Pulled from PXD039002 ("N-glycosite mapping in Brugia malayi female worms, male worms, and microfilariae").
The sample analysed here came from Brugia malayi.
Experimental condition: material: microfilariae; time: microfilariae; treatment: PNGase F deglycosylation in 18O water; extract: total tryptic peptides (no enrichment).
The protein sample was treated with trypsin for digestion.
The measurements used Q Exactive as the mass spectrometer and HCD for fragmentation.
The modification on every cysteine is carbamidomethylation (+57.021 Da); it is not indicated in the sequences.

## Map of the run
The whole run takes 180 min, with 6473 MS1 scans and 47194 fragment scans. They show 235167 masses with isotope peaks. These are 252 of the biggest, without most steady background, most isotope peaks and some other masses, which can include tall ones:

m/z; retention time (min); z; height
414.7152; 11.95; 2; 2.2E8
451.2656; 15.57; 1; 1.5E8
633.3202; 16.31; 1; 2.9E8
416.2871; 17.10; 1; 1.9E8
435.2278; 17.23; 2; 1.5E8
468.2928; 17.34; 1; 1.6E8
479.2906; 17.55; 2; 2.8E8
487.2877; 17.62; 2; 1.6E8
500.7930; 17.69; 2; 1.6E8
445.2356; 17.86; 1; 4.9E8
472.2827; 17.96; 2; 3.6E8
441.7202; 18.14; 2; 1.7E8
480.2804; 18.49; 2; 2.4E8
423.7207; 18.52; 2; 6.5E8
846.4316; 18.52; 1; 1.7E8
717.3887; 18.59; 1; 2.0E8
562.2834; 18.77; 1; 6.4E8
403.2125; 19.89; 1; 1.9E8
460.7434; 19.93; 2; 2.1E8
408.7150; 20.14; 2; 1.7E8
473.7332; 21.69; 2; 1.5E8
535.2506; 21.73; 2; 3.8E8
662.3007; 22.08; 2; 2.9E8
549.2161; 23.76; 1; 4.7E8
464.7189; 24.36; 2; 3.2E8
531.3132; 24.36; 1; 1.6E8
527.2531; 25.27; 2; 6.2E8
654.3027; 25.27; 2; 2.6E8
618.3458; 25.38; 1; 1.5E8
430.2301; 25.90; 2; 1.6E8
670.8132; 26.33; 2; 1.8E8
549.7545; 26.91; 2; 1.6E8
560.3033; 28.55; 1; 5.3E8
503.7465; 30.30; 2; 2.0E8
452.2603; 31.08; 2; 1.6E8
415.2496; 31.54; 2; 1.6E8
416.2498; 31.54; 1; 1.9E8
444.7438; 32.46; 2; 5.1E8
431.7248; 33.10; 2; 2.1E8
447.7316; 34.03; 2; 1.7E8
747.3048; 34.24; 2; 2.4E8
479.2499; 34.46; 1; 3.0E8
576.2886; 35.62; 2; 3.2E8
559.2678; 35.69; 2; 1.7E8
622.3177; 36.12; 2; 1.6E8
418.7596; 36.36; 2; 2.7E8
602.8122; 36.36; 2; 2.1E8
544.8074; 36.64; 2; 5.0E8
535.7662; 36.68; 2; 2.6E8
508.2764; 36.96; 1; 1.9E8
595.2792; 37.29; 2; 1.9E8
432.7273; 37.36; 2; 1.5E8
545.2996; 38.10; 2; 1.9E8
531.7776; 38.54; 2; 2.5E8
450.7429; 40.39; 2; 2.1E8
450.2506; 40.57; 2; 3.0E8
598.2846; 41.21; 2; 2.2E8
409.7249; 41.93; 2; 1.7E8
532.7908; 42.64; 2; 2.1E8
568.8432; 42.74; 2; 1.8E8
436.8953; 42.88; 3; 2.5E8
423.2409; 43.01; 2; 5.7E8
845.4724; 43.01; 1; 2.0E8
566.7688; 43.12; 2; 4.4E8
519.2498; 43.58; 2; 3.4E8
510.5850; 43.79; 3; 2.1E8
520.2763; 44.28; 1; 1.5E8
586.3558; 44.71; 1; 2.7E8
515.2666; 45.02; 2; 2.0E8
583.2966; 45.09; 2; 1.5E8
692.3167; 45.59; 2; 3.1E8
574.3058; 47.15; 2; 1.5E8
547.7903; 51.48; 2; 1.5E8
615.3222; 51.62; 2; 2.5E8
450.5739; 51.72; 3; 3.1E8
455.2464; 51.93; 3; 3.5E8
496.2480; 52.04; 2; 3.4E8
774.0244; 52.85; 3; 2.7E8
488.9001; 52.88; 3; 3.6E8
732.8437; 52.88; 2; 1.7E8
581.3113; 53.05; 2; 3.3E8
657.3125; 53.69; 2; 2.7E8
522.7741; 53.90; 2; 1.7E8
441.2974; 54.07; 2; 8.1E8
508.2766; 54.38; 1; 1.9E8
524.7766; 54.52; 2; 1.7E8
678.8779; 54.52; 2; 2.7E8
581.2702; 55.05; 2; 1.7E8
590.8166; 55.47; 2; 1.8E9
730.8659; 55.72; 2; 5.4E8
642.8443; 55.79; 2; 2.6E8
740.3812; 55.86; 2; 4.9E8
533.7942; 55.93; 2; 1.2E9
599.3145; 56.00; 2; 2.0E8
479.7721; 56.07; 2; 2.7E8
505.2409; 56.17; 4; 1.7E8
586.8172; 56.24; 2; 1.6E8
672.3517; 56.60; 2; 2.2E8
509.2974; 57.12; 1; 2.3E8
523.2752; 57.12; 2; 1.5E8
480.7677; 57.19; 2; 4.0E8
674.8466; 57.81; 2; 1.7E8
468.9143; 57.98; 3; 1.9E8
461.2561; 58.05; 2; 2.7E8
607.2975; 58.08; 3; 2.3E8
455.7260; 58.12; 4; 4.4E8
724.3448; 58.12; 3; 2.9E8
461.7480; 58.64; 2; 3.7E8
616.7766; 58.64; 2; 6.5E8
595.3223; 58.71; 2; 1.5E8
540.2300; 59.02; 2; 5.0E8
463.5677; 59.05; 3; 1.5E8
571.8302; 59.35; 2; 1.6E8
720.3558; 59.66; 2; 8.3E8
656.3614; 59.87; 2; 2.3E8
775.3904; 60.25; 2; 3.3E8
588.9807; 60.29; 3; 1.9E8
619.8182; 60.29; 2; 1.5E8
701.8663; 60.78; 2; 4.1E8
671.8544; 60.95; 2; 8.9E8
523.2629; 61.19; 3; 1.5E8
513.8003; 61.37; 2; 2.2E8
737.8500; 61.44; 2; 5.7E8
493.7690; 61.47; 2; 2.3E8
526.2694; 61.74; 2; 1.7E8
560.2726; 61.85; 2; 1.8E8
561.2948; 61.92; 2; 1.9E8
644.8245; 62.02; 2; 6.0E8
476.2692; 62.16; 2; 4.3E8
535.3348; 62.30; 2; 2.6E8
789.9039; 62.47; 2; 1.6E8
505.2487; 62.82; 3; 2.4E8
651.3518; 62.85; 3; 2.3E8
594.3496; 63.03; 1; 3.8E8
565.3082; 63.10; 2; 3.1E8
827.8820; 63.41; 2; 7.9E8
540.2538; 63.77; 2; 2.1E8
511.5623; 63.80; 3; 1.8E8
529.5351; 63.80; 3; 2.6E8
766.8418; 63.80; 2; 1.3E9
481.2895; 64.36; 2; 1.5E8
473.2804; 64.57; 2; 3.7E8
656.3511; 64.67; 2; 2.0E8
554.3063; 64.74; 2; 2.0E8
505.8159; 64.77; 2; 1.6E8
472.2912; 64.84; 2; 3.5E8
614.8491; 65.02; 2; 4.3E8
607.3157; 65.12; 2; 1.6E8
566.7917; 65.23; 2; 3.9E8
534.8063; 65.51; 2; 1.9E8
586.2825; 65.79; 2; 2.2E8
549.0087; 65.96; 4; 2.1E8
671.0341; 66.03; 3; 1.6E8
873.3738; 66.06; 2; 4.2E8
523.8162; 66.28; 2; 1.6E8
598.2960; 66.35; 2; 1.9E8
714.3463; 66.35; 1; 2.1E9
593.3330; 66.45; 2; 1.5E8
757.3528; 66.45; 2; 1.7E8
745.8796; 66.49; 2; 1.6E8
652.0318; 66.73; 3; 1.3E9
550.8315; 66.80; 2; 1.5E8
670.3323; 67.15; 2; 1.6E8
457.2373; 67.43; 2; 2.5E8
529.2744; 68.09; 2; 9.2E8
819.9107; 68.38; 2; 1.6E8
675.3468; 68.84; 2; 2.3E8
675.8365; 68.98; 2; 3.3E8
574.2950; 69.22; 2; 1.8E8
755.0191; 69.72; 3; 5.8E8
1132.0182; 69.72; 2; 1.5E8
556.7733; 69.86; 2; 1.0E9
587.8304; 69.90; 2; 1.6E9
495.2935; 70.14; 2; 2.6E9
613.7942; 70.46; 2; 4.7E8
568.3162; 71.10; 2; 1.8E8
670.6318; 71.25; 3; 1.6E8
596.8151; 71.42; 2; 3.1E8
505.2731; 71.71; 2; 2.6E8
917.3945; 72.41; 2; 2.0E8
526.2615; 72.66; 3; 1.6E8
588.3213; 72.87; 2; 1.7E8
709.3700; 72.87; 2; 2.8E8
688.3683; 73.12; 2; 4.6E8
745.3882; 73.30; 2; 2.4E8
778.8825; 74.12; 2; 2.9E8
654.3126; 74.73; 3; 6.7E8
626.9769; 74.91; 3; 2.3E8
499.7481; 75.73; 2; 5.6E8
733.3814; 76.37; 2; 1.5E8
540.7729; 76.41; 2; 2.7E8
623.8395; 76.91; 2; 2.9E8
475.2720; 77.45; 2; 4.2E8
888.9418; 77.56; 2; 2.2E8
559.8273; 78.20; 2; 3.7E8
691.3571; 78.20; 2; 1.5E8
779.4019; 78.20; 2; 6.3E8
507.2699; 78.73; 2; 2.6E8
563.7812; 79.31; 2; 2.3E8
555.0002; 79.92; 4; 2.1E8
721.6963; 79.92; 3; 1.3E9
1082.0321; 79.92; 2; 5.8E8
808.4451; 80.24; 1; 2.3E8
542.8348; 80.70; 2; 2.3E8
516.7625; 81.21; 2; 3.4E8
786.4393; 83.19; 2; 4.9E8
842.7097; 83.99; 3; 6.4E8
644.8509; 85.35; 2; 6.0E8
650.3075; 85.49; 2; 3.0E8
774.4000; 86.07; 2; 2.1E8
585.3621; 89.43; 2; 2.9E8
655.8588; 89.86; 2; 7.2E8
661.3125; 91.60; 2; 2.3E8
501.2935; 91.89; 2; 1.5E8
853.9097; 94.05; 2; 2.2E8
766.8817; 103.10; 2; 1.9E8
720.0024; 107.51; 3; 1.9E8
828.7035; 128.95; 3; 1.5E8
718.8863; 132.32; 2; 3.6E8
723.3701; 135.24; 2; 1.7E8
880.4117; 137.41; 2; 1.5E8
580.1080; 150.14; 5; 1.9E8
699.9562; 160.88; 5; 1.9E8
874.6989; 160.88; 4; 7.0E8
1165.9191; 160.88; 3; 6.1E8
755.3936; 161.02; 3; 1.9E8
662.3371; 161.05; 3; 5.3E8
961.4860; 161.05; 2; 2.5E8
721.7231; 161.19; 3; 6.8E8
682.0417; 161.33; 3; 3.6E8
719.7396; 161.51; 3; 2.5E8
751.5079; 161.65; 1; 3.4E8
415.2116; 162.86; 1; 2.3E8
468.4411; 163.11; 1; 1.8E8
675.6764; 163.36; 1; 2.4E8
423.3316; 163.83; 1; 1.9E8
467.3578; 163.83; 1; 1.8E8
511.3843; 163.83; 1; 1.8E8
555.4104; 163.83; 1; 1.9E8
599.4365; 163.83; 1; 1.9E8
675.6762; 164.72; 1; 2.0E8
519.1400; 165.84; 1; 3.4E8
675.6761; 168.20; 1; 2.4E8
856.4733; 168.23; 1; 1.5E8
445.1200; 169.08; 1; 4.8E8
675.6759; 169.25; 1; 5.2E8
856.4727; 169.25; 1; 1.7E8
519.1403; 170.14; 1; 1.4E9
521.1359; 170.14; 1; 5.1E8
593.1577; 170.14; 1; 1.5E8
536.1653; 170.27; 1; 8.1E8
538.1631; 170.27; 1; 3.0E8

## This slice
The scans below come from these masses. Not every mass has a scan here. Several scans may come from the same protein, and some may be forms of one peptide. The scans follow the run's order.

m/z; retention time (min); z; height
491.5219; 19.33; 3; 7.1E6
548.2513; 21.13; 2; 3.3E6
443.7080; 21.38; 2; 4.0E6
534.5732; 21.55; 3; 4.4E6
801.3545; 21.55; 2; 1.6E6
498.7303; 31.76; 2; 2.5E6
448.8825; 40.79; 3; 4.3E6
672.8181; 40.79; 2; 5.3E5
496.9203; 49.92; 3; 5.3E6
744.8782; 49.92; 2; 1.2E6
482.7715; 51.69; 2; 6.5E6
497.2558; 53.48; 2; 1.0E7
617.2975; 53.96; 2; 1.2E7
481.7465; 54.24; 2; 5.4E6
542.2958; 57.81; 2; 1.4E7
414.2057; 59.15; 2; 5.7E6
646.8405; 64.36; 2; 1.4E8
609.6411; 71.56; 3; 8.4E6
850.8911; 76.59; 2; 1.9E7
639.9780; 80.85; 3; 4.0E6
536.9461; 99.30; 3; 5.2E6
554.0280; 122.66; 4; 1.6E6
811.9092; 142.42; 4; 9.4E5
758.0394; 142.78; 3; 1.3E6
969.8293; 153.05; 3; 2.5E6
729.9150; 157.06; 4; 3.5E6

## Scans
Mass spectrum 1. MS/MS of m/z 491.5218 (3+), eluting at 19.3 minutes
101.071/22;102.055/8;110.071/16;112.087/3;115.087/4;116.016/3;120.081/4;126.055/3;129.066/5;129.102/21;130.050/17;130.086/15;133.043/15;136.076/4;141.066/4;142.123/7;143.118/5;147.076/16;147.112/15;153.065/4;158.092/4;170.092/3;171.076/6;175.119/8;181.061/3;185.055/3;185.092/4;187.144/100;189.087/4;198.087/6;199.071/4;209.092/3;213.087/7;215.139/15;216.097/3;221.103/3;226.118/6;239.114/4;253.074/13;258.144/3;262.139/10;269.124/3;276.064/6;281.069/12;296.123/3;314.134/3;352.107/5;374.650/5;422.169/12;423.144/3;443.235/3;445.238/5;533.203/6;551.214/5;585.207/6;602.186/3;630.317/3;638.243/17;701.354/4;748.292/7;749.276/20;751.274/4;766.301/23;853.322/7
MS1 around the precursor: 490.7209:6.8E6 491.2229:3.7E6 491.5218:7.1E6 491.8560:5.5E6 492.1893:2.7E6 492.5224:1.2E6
Match: unidentified

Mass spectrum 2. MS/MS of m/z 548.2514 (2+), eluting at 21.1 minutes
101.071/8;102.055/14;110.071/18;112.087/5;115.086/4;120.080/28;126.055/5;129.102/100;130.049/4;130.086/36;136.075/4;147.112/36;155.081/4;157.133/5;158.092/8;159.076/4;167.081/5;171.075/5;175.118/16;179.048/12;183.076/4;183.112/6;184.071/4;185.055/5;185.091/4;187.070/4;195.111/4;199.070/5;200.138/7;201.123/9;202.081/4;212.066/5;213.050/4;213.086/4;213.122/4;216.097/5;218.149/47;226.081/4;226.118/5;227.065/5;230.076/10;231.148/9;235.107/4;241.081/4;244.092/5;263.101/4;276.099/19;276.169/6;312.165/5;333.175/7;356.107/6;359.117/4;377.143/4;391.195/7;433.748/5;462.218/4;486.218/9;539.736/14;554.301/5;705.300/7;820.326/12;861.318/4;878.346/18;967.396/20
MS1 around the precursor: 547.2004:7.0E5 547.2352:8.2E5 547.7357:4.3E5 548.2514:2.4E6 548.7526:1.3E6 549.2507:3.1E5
Match: KFDNEEDAK (secure)
From: ribonuclease H (Bm4580, A0A0H5RZT3)
Annotated peaks: 102.055 E immonium | 120.080 F immonium | 129.102 y1-18 | 130.086 y1-17 | 147.112 y1 | 200.138 y2-18 | 201.123 y2-17 | 218.149 y2 | 276.169 b2 | 333.175 y3 | 359.117 internal-DNE | 377.143 internal-FDN | 391.195 b3 | 462.218 y4 | 539.736 p-17^2 | 705.300 y6 | 820.326 y7 | 861.318 b7-17 | 878.346 b7 | 967.396 y8

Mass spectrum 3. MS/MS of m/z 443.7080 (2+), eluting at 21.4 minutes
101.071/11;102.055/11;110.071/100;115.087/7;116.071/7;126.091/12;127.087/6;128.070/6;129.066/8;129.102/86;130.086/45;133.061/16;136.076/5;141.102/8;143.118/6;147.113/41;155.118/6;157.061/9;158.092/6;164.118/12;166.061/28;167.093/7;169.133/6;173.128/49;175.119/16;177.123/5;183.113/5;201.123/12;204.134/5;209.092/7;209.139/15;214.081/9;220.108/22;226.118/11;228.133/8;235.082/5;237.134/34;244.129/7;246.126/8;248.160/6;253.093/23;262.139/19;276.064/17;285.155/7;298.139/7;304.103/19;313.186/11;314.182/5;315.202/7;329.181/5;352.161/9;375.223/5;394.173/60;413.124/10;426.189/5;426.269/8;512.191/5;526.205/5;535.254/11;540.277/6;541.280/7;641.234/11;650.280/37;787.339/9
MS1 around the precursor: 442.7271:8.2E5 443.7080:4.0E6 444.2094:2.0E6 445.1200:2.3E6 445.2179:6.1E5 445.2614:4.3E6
Match: VHDCLDK (secure)
From: Bm2468 (Bm17155, A0A0H5S1S2)
Annotated peaks: 110.071 H immonium | 129.102 y1-18 | 130.086 y1-17 | 147.113 y1 | 209.139 a2 | 237.134 b2 | 244.129 y2-18 | 253.093 internal-HD | 262.139 y2 | 276.064 internal-DC | 352.161 b3 | 375.223 y3 | 394.173 y6^2 | 413.124 internal-HDC | 512.191 b4 | 526.205 internal-HDCL | 535.254 y4 | 650.280 y5 | 787.339 y6

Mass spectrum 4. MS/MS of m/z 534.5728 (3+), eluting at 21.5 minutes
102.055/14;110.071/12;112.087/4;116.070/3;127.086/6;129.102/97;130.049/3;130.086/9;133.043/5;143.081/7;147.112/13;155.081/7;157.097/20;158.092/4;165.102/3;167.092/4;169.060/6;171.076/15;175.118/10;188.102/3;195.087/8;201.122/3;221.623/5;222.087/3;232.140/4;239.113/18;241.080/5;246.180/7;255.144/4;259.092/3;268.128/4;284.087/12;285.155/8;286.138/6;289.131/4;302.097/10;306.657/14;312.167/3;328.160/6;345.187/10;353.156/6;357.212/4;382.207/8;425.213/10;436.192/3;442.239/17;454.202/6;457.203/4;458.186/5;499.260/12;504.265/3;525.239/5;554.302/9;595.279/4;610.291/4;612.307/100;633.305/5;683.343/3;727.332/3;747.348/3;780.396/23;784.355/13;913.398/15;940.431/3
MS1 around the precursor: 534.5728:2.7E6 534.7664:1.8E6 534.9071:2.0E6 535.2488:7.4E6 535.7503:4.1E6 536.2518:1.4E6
Match: THNTATDNNEEEVK (probable)
From: ribonuclease H (Bm4580, A0A0H5RZT3)
Annotated peaks: 102.055 E immonium | 110.071 H immonium | 129.102 y1-18 | 130.086 y1-17 | 147.112 y1 | 239.113 b2 | 246.180 y2 | 353.156 b3 | 357.212 y3-18 | 436.192 b4-18 | 454.202 b4 | 504.265 y4 | 525.239 b5 | 633.305 y5 | 747.348 y6

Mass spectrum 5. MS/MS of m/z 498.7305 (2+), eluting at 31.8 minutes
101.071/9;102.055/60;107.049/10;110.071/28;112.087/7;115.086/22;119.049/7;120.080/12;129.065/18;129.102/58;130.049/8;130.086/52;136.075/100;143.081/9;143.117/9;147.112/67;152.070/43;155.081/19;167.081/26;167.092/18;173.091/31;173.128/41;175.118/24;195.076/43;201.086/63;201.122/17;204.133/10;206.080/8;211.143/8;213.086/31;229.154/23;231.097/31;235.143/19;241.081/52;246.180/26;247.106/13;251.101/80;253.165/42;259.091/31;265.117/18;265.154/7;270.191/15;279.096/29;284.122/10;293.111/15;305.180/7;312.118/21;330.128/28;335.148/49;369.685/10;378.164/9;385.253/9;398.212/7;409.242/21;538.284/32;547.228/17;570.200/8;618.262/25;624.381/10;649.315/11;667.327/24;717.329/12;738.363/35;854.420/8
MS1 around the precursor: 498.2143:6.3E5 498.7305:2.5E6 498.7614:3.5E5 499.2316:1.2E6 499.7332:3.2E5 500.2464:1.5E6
Match: EEAEEYVK (secure)
From: ribonuclease H (Bm4580, A0A0H5RZT3)
Annotated peaks: 102.055 a1 | 129.102 y1-18 | 130.086 y1-17 | 136.075 Y immonium | 147.112 y1 | 229.154 y2-17 | 231.097 a2 | 241.081 b2-18 | 246.180 y2 | 259.091 b2 | 312.118 b3-18 | 330.128 b3 | 369.685 y6^2 | 409.242 y3 | 538.284 y4 | 570.200 b5-18 | 649.315 y5-18 | 667.327 y5 | 738.363 y6

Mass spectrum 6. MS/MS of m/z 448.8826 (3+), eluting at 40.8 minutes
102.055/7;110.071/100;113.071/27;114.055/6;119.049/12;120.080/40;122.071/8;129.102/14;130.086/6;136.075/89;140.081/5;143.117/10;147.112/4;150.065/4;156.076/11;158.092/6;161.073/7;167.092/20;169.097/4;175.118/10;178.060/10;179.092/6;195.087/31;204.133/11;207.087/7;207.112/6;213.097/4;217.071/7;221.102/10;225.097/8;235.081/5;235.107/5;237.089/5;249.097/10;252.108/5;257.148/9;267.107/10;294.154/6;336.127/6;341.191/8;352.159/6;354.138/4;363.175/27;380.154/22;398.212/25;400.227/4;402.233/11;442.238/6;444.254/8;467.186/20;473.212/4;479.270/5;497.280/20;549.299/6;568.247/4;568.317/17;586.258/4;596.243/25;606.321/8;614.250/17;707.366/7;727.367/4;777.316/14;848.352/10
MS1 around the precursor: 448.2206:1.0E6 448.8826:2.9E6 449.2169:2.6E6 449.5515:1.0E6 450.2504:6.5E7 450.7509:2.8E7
Match: [Acetyl]-AEHSFYAVGHGK (secure)
From: ribonuclease H (Bm4580, A0A0H5RZT3)
Annotated peaks: 102.055 E immonium | 110.071 H immonium | 114.055 b1 | 120.080 F immonium | 129.102 y1-18 | 130.086 y1-17 | 136.075 Y immonium | 147.112 y1 | 167.092 internal-GH-28 | 195.087 internal-GH | 204.133 y2 | 207.087 internal-HS-18 | 207.112 internal-SF-28 | 225.097 internal-HS | 235.107 internal-SF | 249.097 internal-EH-18 | 252.108 internal-GHG | 267.107 internal-EH | 294.154 internal-VGH | 336.127 internal-EHS-18 | 341.191 y3 | 352.159 a3 | 354.138 internal-EHS | 380.154 b3 | 398.212 y4 | 467.186 b4 | 497.280 y5 | 568.317 y6 | 586.258 a5 | 596.243 b5-18 | 614.250 b5 | 777.316 b6 | 848.352 b7

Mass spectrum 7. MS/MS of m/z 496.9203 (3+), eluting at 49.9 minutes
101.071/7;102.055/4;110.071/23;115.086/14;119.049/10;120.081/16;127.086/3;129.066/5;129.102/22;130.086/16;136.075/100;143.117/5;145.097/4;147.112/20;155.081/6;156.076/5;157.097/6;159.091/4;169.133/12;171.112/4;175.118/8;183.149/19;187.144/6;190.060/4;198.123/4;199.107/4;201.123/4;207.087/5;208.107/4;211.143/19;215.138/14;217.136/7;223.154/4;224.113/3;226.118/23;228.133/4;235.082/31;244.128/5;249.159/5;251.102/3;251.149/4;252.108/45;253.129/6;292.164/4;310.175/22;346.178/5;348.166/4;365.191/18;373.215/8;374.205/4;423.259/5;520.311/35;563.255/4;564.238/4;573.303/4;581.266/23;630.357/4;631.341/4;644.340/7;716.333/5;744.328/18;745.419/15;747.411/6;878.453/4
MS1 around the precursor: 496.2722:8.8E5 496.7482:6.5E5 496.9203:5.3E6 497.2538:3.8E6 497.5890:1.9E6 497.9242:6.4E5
Match: NHITDYPQPLYK (secure)
From: ribonuclease H (Bm4580, A0A0H5RZT3)
Annotated peaks: 101.071 Q immonium | 110.071 H immonium | 129.102 y1-18 | 130.086 y1-17 | 136.075 Y immonium | 147.112 y1 | 183.149 internal-PL-28 | 187.144 internal-IT-28 | 198.123 internal-PQ-28 | 211.143 internal-PL | 215.138 internal-IT | 223.154 internal-HI-28 | 224.113 a2 | 226.118 internal-PQ | 235.082 b2-17 | 251.149 internal-HI | 252.108 b2 | 292.164 y2-18 | 310.175 y2 | 348.166 b3-17 | 365.191 b3 | 373.215 y6^2 | 374.205 internal-PLY | 423.259 y3 | 520.311 y4 | 563.255 b5-18 | 564.238 b5-17 | 581.266 b5 | 631.341 y5-17 | 716.333 a6 | 744.328 b6 | 745.419 y6

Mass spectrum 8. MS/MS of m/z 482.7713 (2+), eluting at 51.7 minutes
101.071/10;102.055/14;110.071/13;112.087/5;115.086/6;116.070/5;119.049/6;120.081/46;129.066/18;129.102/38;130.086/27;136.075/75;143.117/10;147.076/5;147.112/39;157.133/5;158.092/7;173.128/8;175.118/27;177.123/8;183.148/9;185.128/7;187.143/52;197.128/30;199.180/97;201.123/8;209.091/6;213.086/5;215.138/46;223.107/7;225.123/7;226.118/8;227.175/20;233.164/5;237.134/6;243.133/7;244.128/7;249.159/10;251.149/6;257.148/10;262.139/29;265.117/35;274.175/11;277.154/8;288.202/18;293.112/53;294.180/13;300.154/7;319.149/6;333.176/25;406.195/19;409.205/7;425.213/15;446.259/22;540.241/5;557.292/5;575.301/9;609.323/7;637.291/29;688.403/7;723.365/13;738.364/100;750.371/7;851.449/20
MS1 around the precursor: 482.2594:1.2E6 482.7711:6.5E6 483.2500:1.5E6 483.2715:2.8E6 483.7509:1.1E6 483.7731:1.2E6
Match: IIYELADK (secure)
From: Electron transfer flavoprotein subunit alpha (Bm14086, A0A0K0J075)
Annotated peaks: 102.055 E immonium | 129.102 y1-18 | 130.086 y1-17 | 136.075 Y immonium | 147.112 y1 | 199.180 a2 | 227.175 b2 | 244.128 y2-18 | 262.139 y2 | 300.154 internal-LAD | 333.176 y3 | 406.195 internal-IYE | 446.259 y4 | 557.292 y5-18 | 575.301 y5 | 738.364 y6 | 851.449 y7

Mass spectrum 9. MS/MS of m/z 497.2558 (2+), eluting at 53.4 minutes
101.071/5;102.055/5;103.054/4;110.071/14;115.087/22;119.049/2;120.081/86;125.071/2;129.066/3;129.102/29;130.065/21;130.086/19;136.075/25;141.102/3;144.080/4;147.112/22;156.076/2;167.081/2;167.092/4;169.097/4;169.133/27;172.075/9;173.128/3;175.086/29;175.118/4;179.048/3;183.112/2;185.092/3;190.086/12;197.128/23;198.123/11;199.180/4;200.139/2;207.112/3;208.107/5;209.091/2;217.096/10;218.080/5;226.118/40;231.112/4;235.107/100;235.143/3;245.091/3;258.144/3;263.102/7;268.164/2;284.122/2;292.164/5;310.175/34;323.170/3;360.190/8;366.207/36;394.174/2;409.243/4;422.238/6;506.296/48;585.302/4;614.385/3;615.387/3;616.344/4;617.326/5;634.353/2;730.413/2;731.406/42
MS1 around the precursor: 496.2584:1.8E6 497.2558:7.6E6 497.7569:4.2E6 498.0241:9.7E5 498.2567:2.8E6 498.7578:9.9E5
Match: DFPQPVYK (secure)
From: ribonuclease H (Bm4580, A0A0H5RZT3)
Annotated peaks: 101.071 Q immonium | 120.081 F immonium | 129.102 y1-18 | 130.086 y1-17 | 136.075 Y immonium | 147.112 y1 | 169.133 internal-PV-28 | 197.128 internal-PV | 198.123 internal-PQ-28 | 226.118 internal-PQ | 235.107 a2 | 245.091 b2-18 | 263.102 b2 | 292.164 y2-18 | 310.175 y2 | 323.170 internal-PQP | 360.190 internal-PVY | 366.207 y6^2 | 409.243 y3 | 422.238 internal-PQPV | 506.296 y4 | 585.302 internal-PQPVY | 617.326 y5-17 | 634.353 y5 | 731.406 y6

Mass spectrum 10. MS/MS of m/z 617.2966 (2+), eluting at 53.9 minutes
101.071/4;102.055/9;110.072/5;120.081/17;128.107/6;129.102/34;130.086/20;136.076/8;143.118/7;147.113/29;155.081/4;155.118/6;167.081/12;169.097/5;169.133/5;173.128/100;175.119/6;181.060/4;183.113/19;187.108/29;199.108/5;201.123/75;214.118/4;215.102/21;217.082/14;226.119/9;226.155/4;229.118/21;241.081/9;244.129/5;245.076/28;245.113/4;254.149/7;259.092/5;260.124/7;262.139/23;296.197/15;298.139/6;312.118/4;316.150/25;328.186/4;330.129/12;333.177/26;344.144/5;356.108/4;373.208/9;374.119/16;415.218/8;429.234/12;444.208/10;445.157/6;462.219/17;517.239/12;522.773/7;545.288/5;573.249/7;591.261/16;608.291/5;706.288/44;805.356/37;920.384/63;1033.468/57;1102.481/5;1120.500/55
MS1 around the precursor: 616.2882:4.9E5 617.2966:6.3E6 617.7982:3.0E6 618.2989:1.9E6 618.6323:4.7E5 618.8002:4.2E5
Match: ISLDVDEEADK (secure)
From: ribonuclease H (Bm4580, A0A0H5RZT3)
Annotated peaks: 102.055 E immonium | 129.102 y1-18 | 130.086 y1-17 | 147.113 y1 | 173.128 a2 | 183.113 b2-18 | 187.108 internal-DV-28 | 201.123 b2 | 215.102 internal-DV | 217.082 internal-DE-28 | 229.118 internal-LD | 241.081 internal-EE-18 | 244.129 y2-18 | 245.076 internal-DE | 245.113 y2-17 | 259.092 internal-EE | 262.139 y2 | 296.197 b3-18 | 316.150 y3-17 | 328.186 internal-LDV | 330.129 internal-DVD | 333.177 y3 | 344.144 internal-VDE | 356.108 internal-DEE-18 | 374.119 internal-DEE | 415.218 internal-SLDV | 429.234 b4 | 444.208 y4-18 | 445.157 internal-DEEA | 462.219 y4 | 517.239 y9^2 | 573.249 y5-18 | 591.261 y5 | 608.291 p-18^2 | 706.288 y6 | 805.356 y7 | 920.384 y8 | 1033.468 y9 | 1102.481 y10-18 | 1120.500 y10

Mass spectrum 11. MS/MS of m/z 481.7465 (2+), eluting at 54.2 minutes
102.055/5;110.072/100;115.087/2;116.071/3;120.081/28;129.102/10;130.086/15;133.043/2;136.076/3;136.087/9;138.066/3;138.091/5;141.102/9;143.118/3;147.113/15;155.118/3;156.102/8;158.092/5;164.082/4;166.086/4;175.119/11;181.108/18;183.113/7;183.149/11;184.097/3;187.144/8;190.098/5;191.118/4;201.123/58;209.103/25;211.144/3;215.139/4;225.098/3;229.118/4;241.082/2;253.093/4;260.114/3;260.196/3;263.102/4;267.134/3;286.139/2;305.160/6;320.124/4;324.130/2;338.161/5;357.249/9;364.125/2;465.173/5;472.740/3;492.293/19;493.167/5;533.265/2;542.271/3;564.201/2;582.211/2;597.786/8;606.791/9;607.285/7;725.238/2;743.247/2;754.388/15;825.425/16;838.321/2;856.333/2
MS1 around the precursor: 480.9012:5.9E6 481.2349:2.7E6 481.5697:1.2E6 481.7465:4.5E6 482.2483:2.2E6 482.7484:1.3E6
Match: HAFDGLFR (probable)
From: Bm5009 (bma-slc-25a10, A0A0K0JH57)
Annotated peaks: 110.072 H immonium | 120.081 F immonium | 158.092 y1-17 | 175.119 y1 | 181.108 a2 | 209.103 b2 | 263.102 internal-FD | 286.139 internal-DGL | 305.160 y2-17 | 320.124 internal-FDG | 338.161 b3-18 | 472.740 p-18^2 | 492.293 y4 | 754.388 y6 | 825.425 y7

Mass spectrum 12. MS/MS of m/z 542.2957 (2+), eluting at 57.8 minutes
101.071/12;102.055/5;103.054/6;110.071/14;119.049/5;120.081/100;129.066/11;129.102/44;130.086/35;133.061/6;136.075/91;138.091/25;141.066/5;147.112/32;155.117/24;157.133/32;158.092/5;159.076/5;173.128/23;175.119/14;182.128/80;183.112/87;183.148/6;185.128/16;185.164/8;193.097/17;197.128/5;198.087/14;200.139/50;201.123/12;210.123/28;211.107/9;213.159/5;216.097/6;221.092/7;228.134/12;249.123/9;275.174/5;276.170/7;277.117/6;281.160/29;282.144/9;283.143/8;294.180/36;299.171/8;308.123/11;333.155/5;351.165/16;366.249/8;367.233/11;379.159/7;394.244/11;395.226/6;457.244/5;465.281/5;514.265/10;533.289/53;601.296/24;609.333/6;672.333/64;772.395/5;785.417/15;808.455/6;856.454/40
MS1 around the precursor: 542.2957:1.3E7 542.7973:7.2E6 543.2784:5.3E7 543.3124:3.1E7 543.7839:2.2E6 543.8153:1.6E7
Match: QVAIASGYFK (secure)
From: Bm5009 (bma-slc-25a10, A0A0K0JH57)
Annotated peaks: 101.071 a1 | 120.081 F immonium | 129.102 y1-18 | 130.086 y1-17 | 136.075 Y immonium | 141.066 internal-AS-18 | 147.112 y1 | 157.133 internal-AI-28 | 159.076 internal-AS | 185.128 internal-AI | 193.097 internal-GY-28 | 198.087 internal-ASG-18 | 200.139 a2 | 210.123 b2-18 | 211.107 b2-17 | 216.097 internal-ASG | 221.092 internal-GY | 228.134 b2 | 276.170 y2-18 | 281.160 b3-18 | 282.144 b3-17 | 294.180 y2 | 299.171 b3 | 308.123 internal-SGY | 379.159 internal-ASGY | 394.244 b4-18 | 395.226 b4-17 | 457.244 y3 | 465.281 b5-18 | 514.265 y4 | 533.289 p-18^2 | 601.296 y5 | 609.333 b7-18 | 672.333 y6 | 772.395 b8-18 | 785.417 y7 | 856.454 y8

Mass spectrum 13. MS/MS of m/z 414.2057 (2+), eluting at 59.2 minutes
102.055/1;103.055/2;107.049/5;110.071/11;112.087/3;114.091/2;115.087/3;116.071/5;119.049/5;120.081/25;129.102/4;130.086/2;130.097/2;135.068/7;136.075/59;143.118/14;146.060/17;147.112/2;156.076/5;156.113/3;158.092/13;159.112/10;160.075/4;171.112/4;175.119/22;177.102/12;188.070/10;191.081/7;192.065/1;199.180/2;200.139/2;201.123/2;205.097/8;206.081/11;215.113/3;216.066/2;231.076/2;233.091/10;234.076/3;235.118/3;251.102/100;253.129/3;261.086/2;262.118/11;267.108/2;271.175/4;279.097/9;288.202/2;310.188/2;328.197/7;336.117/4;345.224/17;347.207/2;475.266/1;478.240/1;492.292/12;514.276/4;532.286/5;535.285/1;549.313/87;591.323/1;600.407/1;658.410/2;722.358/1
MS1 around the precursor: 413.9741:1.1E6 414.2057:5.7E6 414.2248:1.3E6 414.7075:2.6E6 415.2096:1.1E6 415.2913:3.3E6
Match: DYGFGLR (secure)
From: Uncharacterized protein (Bm5025, A0A4E9EZ23)
Annotated peaks: 112.087 R-17 immonium | 120.081 F immonium | 136.075 Y immonium | 143.118 internal-GL-28 | 158.092 y1-17 | 171.112 internal-GL | 175.119 y1 | 177.102 internal-GF-28 | 205.097 internal-GF | 251.102 a2 | 261.086 b2-18 | 262.118 internal-GFG | 271.175 y2-17 | 279.097 b2 | 288.202 y2 | 328.197 y3-17 | 336.117 b3 | 345.224 y3 | 475.266 y4-17 | 492.292 y4 | 532.286 y5-17 | 549.313 y5

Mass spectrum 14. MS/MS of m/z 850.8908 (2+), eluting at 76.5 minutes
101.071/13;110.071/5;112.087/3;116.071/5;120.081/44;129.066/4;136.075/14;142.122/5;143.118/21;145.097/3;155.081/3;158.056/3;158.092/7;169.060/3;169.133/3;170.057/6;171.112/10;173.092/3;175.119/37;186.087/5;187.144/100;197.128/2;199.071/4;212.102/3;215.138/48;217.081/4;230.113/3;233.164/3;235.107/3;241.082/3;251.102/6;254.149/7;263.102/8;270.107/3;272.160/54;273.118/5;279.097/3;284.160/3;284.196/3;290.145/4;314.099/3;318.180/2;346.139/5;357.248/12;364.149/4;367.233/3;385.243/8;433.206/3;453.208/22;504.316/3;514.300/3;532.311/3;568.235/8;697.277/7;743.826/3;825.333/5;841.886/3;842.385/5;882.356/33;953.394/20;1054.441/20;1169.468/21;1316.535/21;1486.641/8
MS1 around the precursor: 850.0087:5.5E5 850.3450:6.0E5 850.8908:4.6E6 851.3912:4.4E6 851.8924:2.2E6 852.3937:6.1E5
Match: none found

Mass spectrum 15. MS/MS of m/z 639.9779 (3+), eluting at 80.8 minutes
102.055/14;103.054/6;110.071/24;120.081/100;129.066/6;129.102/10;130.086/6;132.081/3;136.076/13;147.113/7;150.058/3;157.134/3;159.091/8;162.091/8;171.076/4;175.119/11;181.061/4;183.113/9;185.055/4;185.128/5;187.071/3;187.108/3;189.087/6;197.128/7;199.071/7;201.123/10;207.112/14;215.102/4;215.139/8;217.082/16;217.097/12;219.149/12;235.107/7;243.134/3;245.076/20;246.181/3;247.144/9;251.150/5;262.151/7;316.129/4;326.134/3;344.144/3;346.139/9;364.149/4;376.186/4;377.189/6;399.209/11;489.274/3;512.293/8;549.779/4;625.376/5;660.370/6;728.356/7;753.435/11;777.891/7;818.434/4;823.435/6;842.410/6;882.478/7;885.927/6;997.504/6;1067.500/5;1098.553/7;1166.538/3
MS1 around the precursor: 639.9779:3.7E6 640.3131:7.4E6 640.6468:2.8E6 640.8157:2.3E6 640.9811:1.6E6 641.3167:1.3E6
Match: FSEVDELTDEGALLHSR (secure)
From: BMA-TEG-1 (Bma-teg-1, A0A0K0JNU5)
Annotated peaks: 102.055 E immonium | 110.071 H immonium | 120.081 F immonium | 129.066 internal-GA | 157.134 internal-AL-28 | 175.119 y1 | 185.128 internal-AL | 187.071 internal-EG | 187.108 internal-VD-28 | 189.087 internal-SE-28 | 197.128 internal-LT-18 | 199.071 internal-SE-18 | 207.112 a2 | 215.102 internal-VD | 215.139 internal-LT | 217.082 internal-SE | 217.097 b2-18 | 235.107 b2 | 243.134 internal-EL | 245.076 internal-DE | 251.150 internal-LH | 262.151 y2 | 326.134 internal-EVD-18 | 344.144 internal-EVD | 346.139 b3-18 | 364.149 b3 | 399.209 y3 | 512.293 y4 | 549.779 y10^2 | 625.376 y5 | 728.356 y13^2 | 753.435 y7 | 777.891 y14^2 | 842.410 y15^2 | 882.478 y8 | 885.927 y16^2 | 997.504 y9 | 1098.553 y10

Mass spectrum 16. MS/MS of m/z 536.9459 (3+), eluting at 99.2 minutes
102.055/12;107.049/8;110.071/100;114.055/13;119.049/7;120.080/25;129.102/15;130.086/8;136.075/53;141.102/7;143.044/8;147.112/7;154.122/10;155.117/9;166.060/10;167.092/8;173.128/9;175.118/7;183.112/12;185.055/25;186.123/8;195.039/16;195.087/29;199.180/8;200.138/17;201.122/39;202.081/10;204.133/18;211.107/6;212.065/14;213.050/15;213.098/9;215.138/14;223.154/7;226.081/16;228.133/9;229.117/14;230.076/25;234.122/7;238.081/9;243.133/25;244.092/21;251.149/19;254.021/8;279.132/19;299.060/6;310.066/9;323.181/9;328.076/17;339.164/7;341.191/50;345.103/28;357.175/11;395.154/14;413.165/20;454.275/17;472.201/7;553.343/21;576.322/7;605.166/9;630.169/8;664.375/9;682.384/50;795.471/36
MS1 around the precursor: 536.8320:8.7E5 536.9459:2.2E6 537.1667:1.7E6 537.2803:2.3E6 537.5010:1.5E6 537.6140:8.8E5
Match: DNDLENIIEVIHGK (secure)
From: type I protein arginine methyltransferase (bma-prmt-1, A0A0H5RZE2)
Annotated peaks: 102.055 E immonium | 110.071 H immonium | 129.102 y1-18 | 130.086 y1-17 | 147.112 y1 | 167.092 internal-HG-28 | 186.123 y2-18 | 195.087 internal-HG | 200.138 internal-NI-28 | 201.122 internal-DL-28 | 202.081 a2 | 204.133 y2 | 212.065 b2-18 | 213.050 b2-17 | 215.138 internal-LE-28 | 223.154 internal-IH-28 | 226.081 internal-EN-18 | 228.133 internal-NI | 229.117 internal-DL | 230.076 b2 | 243.133 internal-LE | 244.092 internal-EN | 251.149 internal-IH | 323.181 y3-18 | 328.076 b3-17 | 339.164 internal-LEN-18 | 341.191 y3 | 345.103 b3 | 357.175 internal-LEN | 454.275 y4 | 472.201 internal-NDLE | 553.343 y5 | 576.322 y10^2 | 664.375 y6-18 | 682.384 y6 | 795.471 y7

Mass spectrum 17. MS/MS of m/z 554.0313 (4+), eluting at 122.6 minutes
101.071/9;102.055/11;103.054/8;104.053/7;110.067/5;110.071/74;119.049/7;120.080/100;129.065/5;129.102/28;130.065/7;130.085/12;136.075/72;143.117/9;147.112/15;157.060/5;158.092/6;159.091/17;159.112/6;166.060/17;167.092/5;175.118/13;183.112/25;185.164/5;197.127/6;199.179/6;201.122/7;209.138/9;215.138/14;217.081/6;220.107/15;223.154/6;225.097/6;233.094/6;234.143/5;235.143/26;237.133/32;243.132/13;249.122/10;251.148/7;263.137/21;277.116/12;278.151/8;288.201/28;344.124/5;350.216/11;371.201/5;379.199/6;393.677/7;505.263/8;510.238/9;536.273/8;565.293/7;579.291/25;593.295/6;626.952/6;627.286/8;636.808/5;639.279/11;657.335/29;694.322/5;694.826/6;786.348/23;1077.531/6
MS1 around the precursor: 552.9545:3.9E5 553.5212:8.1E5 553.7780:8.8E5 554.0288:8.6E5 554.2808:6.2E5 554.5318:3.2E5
Match: VHLQTQQHGQVGIFEMTMK with an M+1 precursor (secure)
From: Bm5009 (bma-slc-25a10, A0A0K0JH57)
Annotated peaks: 101.071 Q immonium | 102.055 E immonium | 104.053 M immonium | 110.067 b2-18^2 | 110.071 H immonium | 120.080 F immonium | 129.102 y1-18 | 130.085 y1-17 | 147.112 y1 | 209.138 a2 | 223.154 internal-HL-28 | 233.094 internal-MT | 237.133 b2 | 249.122 internal-FE-28 | 251.148 internal-HL | 277.116 internal-FE | 278.151 y2 | 350.216 b3 | 379.199 y3 | 393.677 y6^2 | 510.238 y4 | 579.291 b10^2 | 639.279 y5 | 657.335 b12^2 | 786.348 y6

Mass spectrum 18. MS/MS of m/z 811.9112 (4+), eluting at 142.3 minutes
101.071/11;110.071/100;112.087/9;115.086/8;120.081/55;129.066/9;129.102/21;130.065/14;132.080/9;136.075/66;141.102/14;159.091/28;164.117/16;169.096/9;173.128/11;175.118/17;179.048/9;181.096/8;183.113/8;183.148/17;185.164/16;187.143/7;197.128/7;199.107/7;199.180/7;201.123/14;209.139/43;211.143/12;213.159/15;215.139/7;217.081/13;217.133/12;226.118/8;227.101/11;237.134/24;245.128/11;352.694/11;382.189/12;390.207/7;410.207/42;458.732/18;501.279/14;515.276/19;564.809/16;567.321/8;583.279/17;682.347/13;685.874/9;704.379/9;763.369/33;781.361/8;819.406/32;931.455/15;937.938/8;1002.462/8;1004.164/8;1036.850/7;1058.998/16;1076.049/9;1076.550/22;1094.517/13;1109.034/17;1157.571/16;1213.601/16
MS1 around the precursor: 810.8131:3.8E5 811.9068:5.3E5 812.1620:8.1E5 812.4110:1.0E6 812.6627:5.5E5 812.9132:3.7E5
Match: HVVRPDDPIVLEWRPPEDYPAPFETNR (secure)
From: Uncharacterized protein (Bm5025, A0A4E9EZ23)
Annotated peaks: 110.071 H immonium | 112.087 R-17 immonium | 120.081 F immonium | 136.075 Y immonium | 141.102 internal-PA-28 | 159.091 W immonium | 169.096 internal-PA | 175.118 y1 | 183.148 internal-PI-28 | 185.164 internal-IV-28 | 199.107 internal-PE-28 | 209.139 a2 | 211.143 internal-PI | 213.159 internal-IV | 217.133 internal-PF-28 | 227.101 internal-PE | 237.134 b2 | 245.128 internal-PF | 352.694 b6^2 | 382.189 y6^2 | 390.207 y3 | 410.207 b7^2 | 458.732 b8^2 | 515.276 b9^2 | 564.809 b10^2 | 685.874 b12^2 | 704.379 b6 | 763.369 y6 | 819.406 b7 | 931.455 y8 | 937.938 y15^2 | 1002.462 y16^2 | 1058.998 y17^2 | 1076.049 b18^2 | 1076.550 b18^2 iso1 | 1094.517 y9 | 1157.571 b19^2 | 1213.601 y20^2

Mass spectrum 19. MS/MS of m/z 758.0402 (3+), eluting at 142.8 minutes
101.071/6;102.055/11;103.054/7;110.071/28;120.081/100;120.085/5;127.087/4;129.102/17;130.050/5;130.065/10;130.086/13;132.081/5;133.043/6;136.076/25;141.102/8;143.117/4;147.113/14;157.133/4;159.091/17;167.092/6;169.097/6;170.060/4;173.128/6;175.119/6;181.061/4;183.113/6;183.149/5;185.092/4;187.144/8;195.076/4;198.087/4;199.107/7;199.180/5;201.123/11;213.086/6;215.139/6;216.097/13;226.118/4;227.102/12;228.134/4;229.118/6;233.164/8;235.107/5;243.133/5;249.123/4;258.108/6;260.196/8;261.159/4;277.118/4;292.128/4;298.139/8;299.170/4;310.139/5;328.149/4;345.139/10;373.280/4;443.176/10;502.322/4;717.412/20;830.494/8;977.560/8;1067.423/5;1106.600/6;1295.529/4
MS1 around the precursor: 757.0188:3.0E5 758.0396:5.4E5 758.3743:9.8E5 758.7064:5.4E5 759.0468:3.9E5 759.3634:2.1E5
Match: APETDFSFN[Deamidated]GVEFLSQELLK (probable)
From: Electron transfer flavoprotein subunit alpha (Bm14086, A0A0K0J075)
Annotated peaks: 101.071 Q immonium | 102.055 E immonium | 120.081 F immonium | 129.102 y1-18 | 130.086 y1-17 | 141.102 a2 | 147.113 y1 | 169.097 b2 | 187.144 y3^2 | 260.196 y2 | 298.139 b3 | 310.139 internal-PET-18 | 328.149 internal-PET | 345.139 internal-SQE | 373.280 y3 | 443.176 internal-PETD | 502.322 y4 | 717.412 y6 | 830.494 y7 | 977.560 y8 | 1067.423 b10 | 1106.600 y9 | 1295.529 b12

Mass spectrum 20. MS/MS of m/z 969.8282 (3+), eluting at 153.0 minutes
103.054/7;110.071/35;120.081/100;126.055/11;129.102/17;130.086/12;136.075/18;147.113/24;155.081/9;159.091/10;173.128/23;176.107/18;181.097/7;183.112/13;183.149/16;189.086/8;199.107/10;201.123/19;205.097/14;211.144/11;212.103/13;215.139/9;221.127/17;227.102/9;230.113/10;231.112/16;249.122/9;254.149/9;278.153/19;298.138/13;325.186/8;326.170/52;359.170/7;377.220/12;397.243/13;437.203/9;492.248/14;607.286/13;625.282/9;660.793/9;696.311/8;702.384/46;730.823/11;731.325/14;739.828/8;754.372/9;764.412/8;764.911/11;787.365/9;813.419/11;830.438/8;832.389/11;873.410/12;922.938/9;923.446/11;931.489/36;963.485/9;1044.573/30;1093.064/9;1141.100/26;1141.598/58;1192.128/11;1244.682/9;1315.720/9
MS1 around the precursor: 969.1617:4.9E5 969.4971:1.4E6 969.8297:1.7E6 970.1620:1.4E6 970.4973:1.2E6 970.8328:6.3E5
Match: DTPTTHFGSSFAAASIATVLTQPLDVMK with an M+1 precursor (secure)
From: Bm5009 (bma-slc-25a10, A0A0K0JH57)
Annotated peaks: 110.071 H immonium | 120.081 F immonium | 129.102 y1-18 | 130.086 y1-17 | 147.113 y1 | 173.128 internal-SI-28 | 181.097 internal-TP-18 | 183.112 internal-SI-18 | 183.149 internal-PL-28 | 189.086 a2 | 199.107 internal-TP | 201.123 internal-SI | 205.097 internal-FG | 211.144 internal-PL | 212.103 internal-TQ-18 | 215.139 internal-LT | 230.113 internal-TQ | 278.153 y2 | 326.170 internal-PLD | 377.220 y3 | 492.248 y4 | 625.282 b12^2 | 660.793 b13^2 | 696.311 b14^2 | 702.384 y6 | 730.823 b15-18^2 | 731.325 b15-18^2 iso1 | 739.828 b15^2 | 787.365 b16-18^2 | 813.419 y7-17 | 830.438 y7 | 873.410 b18-18^2 | 922.938 b19-18^2 | 923.446 b19-18^2 iso1 | 931.489 y8 | 963.485 p-18^3 | 1044.573 y9 | 1244.682 y11 | 1315.720 y12

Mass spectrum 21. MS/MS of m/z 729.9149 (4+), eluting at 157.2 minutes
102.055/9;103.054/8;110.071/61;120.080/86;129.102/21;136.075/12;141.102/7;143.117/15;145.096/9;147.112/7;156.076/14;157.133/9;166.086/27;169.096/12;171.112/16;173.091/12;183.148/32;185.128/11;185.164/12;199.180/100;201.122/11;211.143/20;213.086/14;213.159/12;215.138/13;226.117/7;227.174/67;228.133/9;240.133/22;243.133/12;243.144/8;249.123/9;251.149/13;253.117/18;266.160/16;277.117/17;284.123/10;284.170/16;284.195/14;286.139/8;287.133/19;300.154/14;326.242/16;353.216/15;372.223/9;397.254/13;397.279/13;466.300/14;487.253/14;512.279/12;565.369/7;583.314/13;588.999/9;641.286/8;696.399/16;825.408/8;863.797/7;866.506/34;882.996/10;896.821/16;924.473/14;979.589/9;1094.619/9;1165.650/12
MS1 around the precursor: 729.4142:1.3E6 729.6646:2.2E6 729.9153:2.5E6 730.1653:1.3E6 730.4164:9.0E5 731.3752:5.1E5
Match: IIVAINKDPDAPIFEIADIGLIADLHK with an M+2 precursor (secure)
From: Electron transfer flavoprotein subunit alpha (Bm14086, A0A0K0J075)
Annotated peaks: 102.055 E immonium | 110.071 H immonium | 120.080 F immonium | 129.102 y1-18 | 141.102 internal-AP-28 | 143.117 internal-VA-28 | 147.112 y1 | 157.133 internal-AI-28 | 169.096 internal-AP | 171.112 internal-VA | 183.148 internal-PI-28 | 185.128 internal-AI | 185.164 internal-IV-28 | 199.180 a2 | 211.143 internal-PI | 213.086 internal-DP | 213.159 internal-IV | 215.138 internal-EI-28 | 227.174 b2 | 228.133 internal-IN | 243.133 internal-EI | 243.144 internal-NK | 249.123 internal-FE-28 | 251.149 internal-LH | 266.160 y2-18 | 277.117 internal-FE | 284.123 internal-PDA | 284.170 y2 | 284.195 internal-IVA | 286.139 internal-DIG | 300.154 internal-IAD | 326.242 b3 | 397.254 y3 | 397.279 b4 | 487.253 internal-PIFE | 512.279 y4 | 583.314 y5 | 588.999 y16^3 | 696.399 y6 | 863.797 y24^3 | 866.506 y8 | 882.996 y16^2 | 896.821 y25^3 | 979.589 y9 | 1094.619 y10 | 1165.650 y11

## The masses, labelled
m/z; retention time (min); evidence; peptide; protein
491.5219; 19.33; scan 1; unknown; -
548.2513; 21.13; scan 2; KFDNEEDAK; ribonuclease H (A0A0H5RZT3)
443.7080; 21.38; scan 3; VHDCLDK; Bm2468 (A0A0H5S1S2)
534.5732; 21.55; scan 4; THNTATDNNEEEVK; ribonuclease H (A0A0H5RZT3)
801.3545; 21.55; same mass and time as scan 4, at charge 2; THNTATDNNEEEVK; ribonuclease H (A0A0H5RZT3)
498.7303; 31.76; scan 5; EEAEEYVK; ribonuclease H (A0A0H5RZT3)
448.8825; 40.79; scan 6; [Acetyl]-AEHSFYAVGHGK; ribonuclease H (A0A0H5RZT3)
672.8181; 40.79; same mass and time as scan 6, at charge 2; [Acetyl]-AEHSFYAVGHGK; ribonuclease H (A0A0H5RZT3)
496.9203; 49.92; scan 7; NHITDYPQPLYK; ribonuclease H (A0A0H5RZT3)
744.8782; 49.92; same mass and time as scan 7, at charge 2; NHITDYPQPLYK; ribonuclease H (A0A0H5RZT3)
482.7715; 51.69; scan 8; IIYELADK; Electron transfer flavoprotein subunit alpha (A0A0K0J075)
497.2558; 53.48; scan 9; DFPQPVYK; ribonuclease H (A0A0H5RZT3)
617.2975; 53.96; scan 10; ISLDVDEEADK; ribonuclease H (A0A0H5RZT3)
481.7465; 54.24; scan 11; HAFDGLFR; bma-slc-25a10
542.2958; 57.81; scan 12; QVAIASGYFK; bma-slc-25a10
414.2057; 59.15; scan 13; DYGFGLR; Uncharacterized protein (A0A4E9EZ23)
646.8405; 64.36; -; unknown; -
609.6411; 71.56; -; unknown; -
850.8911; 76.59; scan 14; unknown; -
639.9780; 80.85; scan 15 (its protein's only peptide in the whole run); FSEVDELTDEGALLHSR; Bma-teg-1 (rests on one peptide)
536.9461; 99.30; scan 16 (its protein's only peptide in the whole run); DNDLENIIEVIHGK; bma-prmt-1 (rests on one peptide)
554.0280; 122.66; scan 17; VHLQTQQHGQVGIFEMTMK with an M+1 precursor; bma-slc-25a10
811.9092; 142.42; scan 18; HVVRPDDPIVLEWRPPEDYPAPFETNR; Uncharacterized protein (A0A4E9EZ23)
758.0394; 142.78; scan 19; APETDFSFN[Deamidated]GVEFLSQELLK; Electron transfer flavoprotein subunit alpha (A0A0K0J075)
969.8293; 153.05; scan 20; DTPTTHFGSSFAAASIATVLTQPLDVMK with an M+1 precursor; bma-slc-25a10
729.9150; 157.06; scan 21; IIVAINKDPDAPIFEIADIGLIADLHK with an M+2 precursor; Electron transfer flavoprotein subunit alpha (A0A0K0J075)

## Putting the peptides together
- Scans 2, 4, 5, 6, 7, 9 and 10: 7 peptides of ribonuclease H (Bm4580, A0A0H5RZT3). These scans cover residues 2-13, 30-37, 43-50, 57-67, 88-99, 128-141 and 191-199 of its 234 residues.
- Scans 8, 19 and 21: 3 peptides of Electron transfer flavoprotein subunit alpha (Bm14086, A0A0K0J075). These scans cover residues 192-211, 238-245 and 300-326 of its 335 residues.
- Scans 11, 12, 17 and 20: 4 peptides of Bm5009 (bma-slc-25a10, A0A0K0JH57). These scans cover residues 46-64, 156-163 and 200-237 of its 305 residues.
- Scans 13 and 18: 2 peptides of Uncharacterized protein (Bm5025, A0A4E9EZ23). These scans cover residues 64-90 and 101-107 of its 111 residues.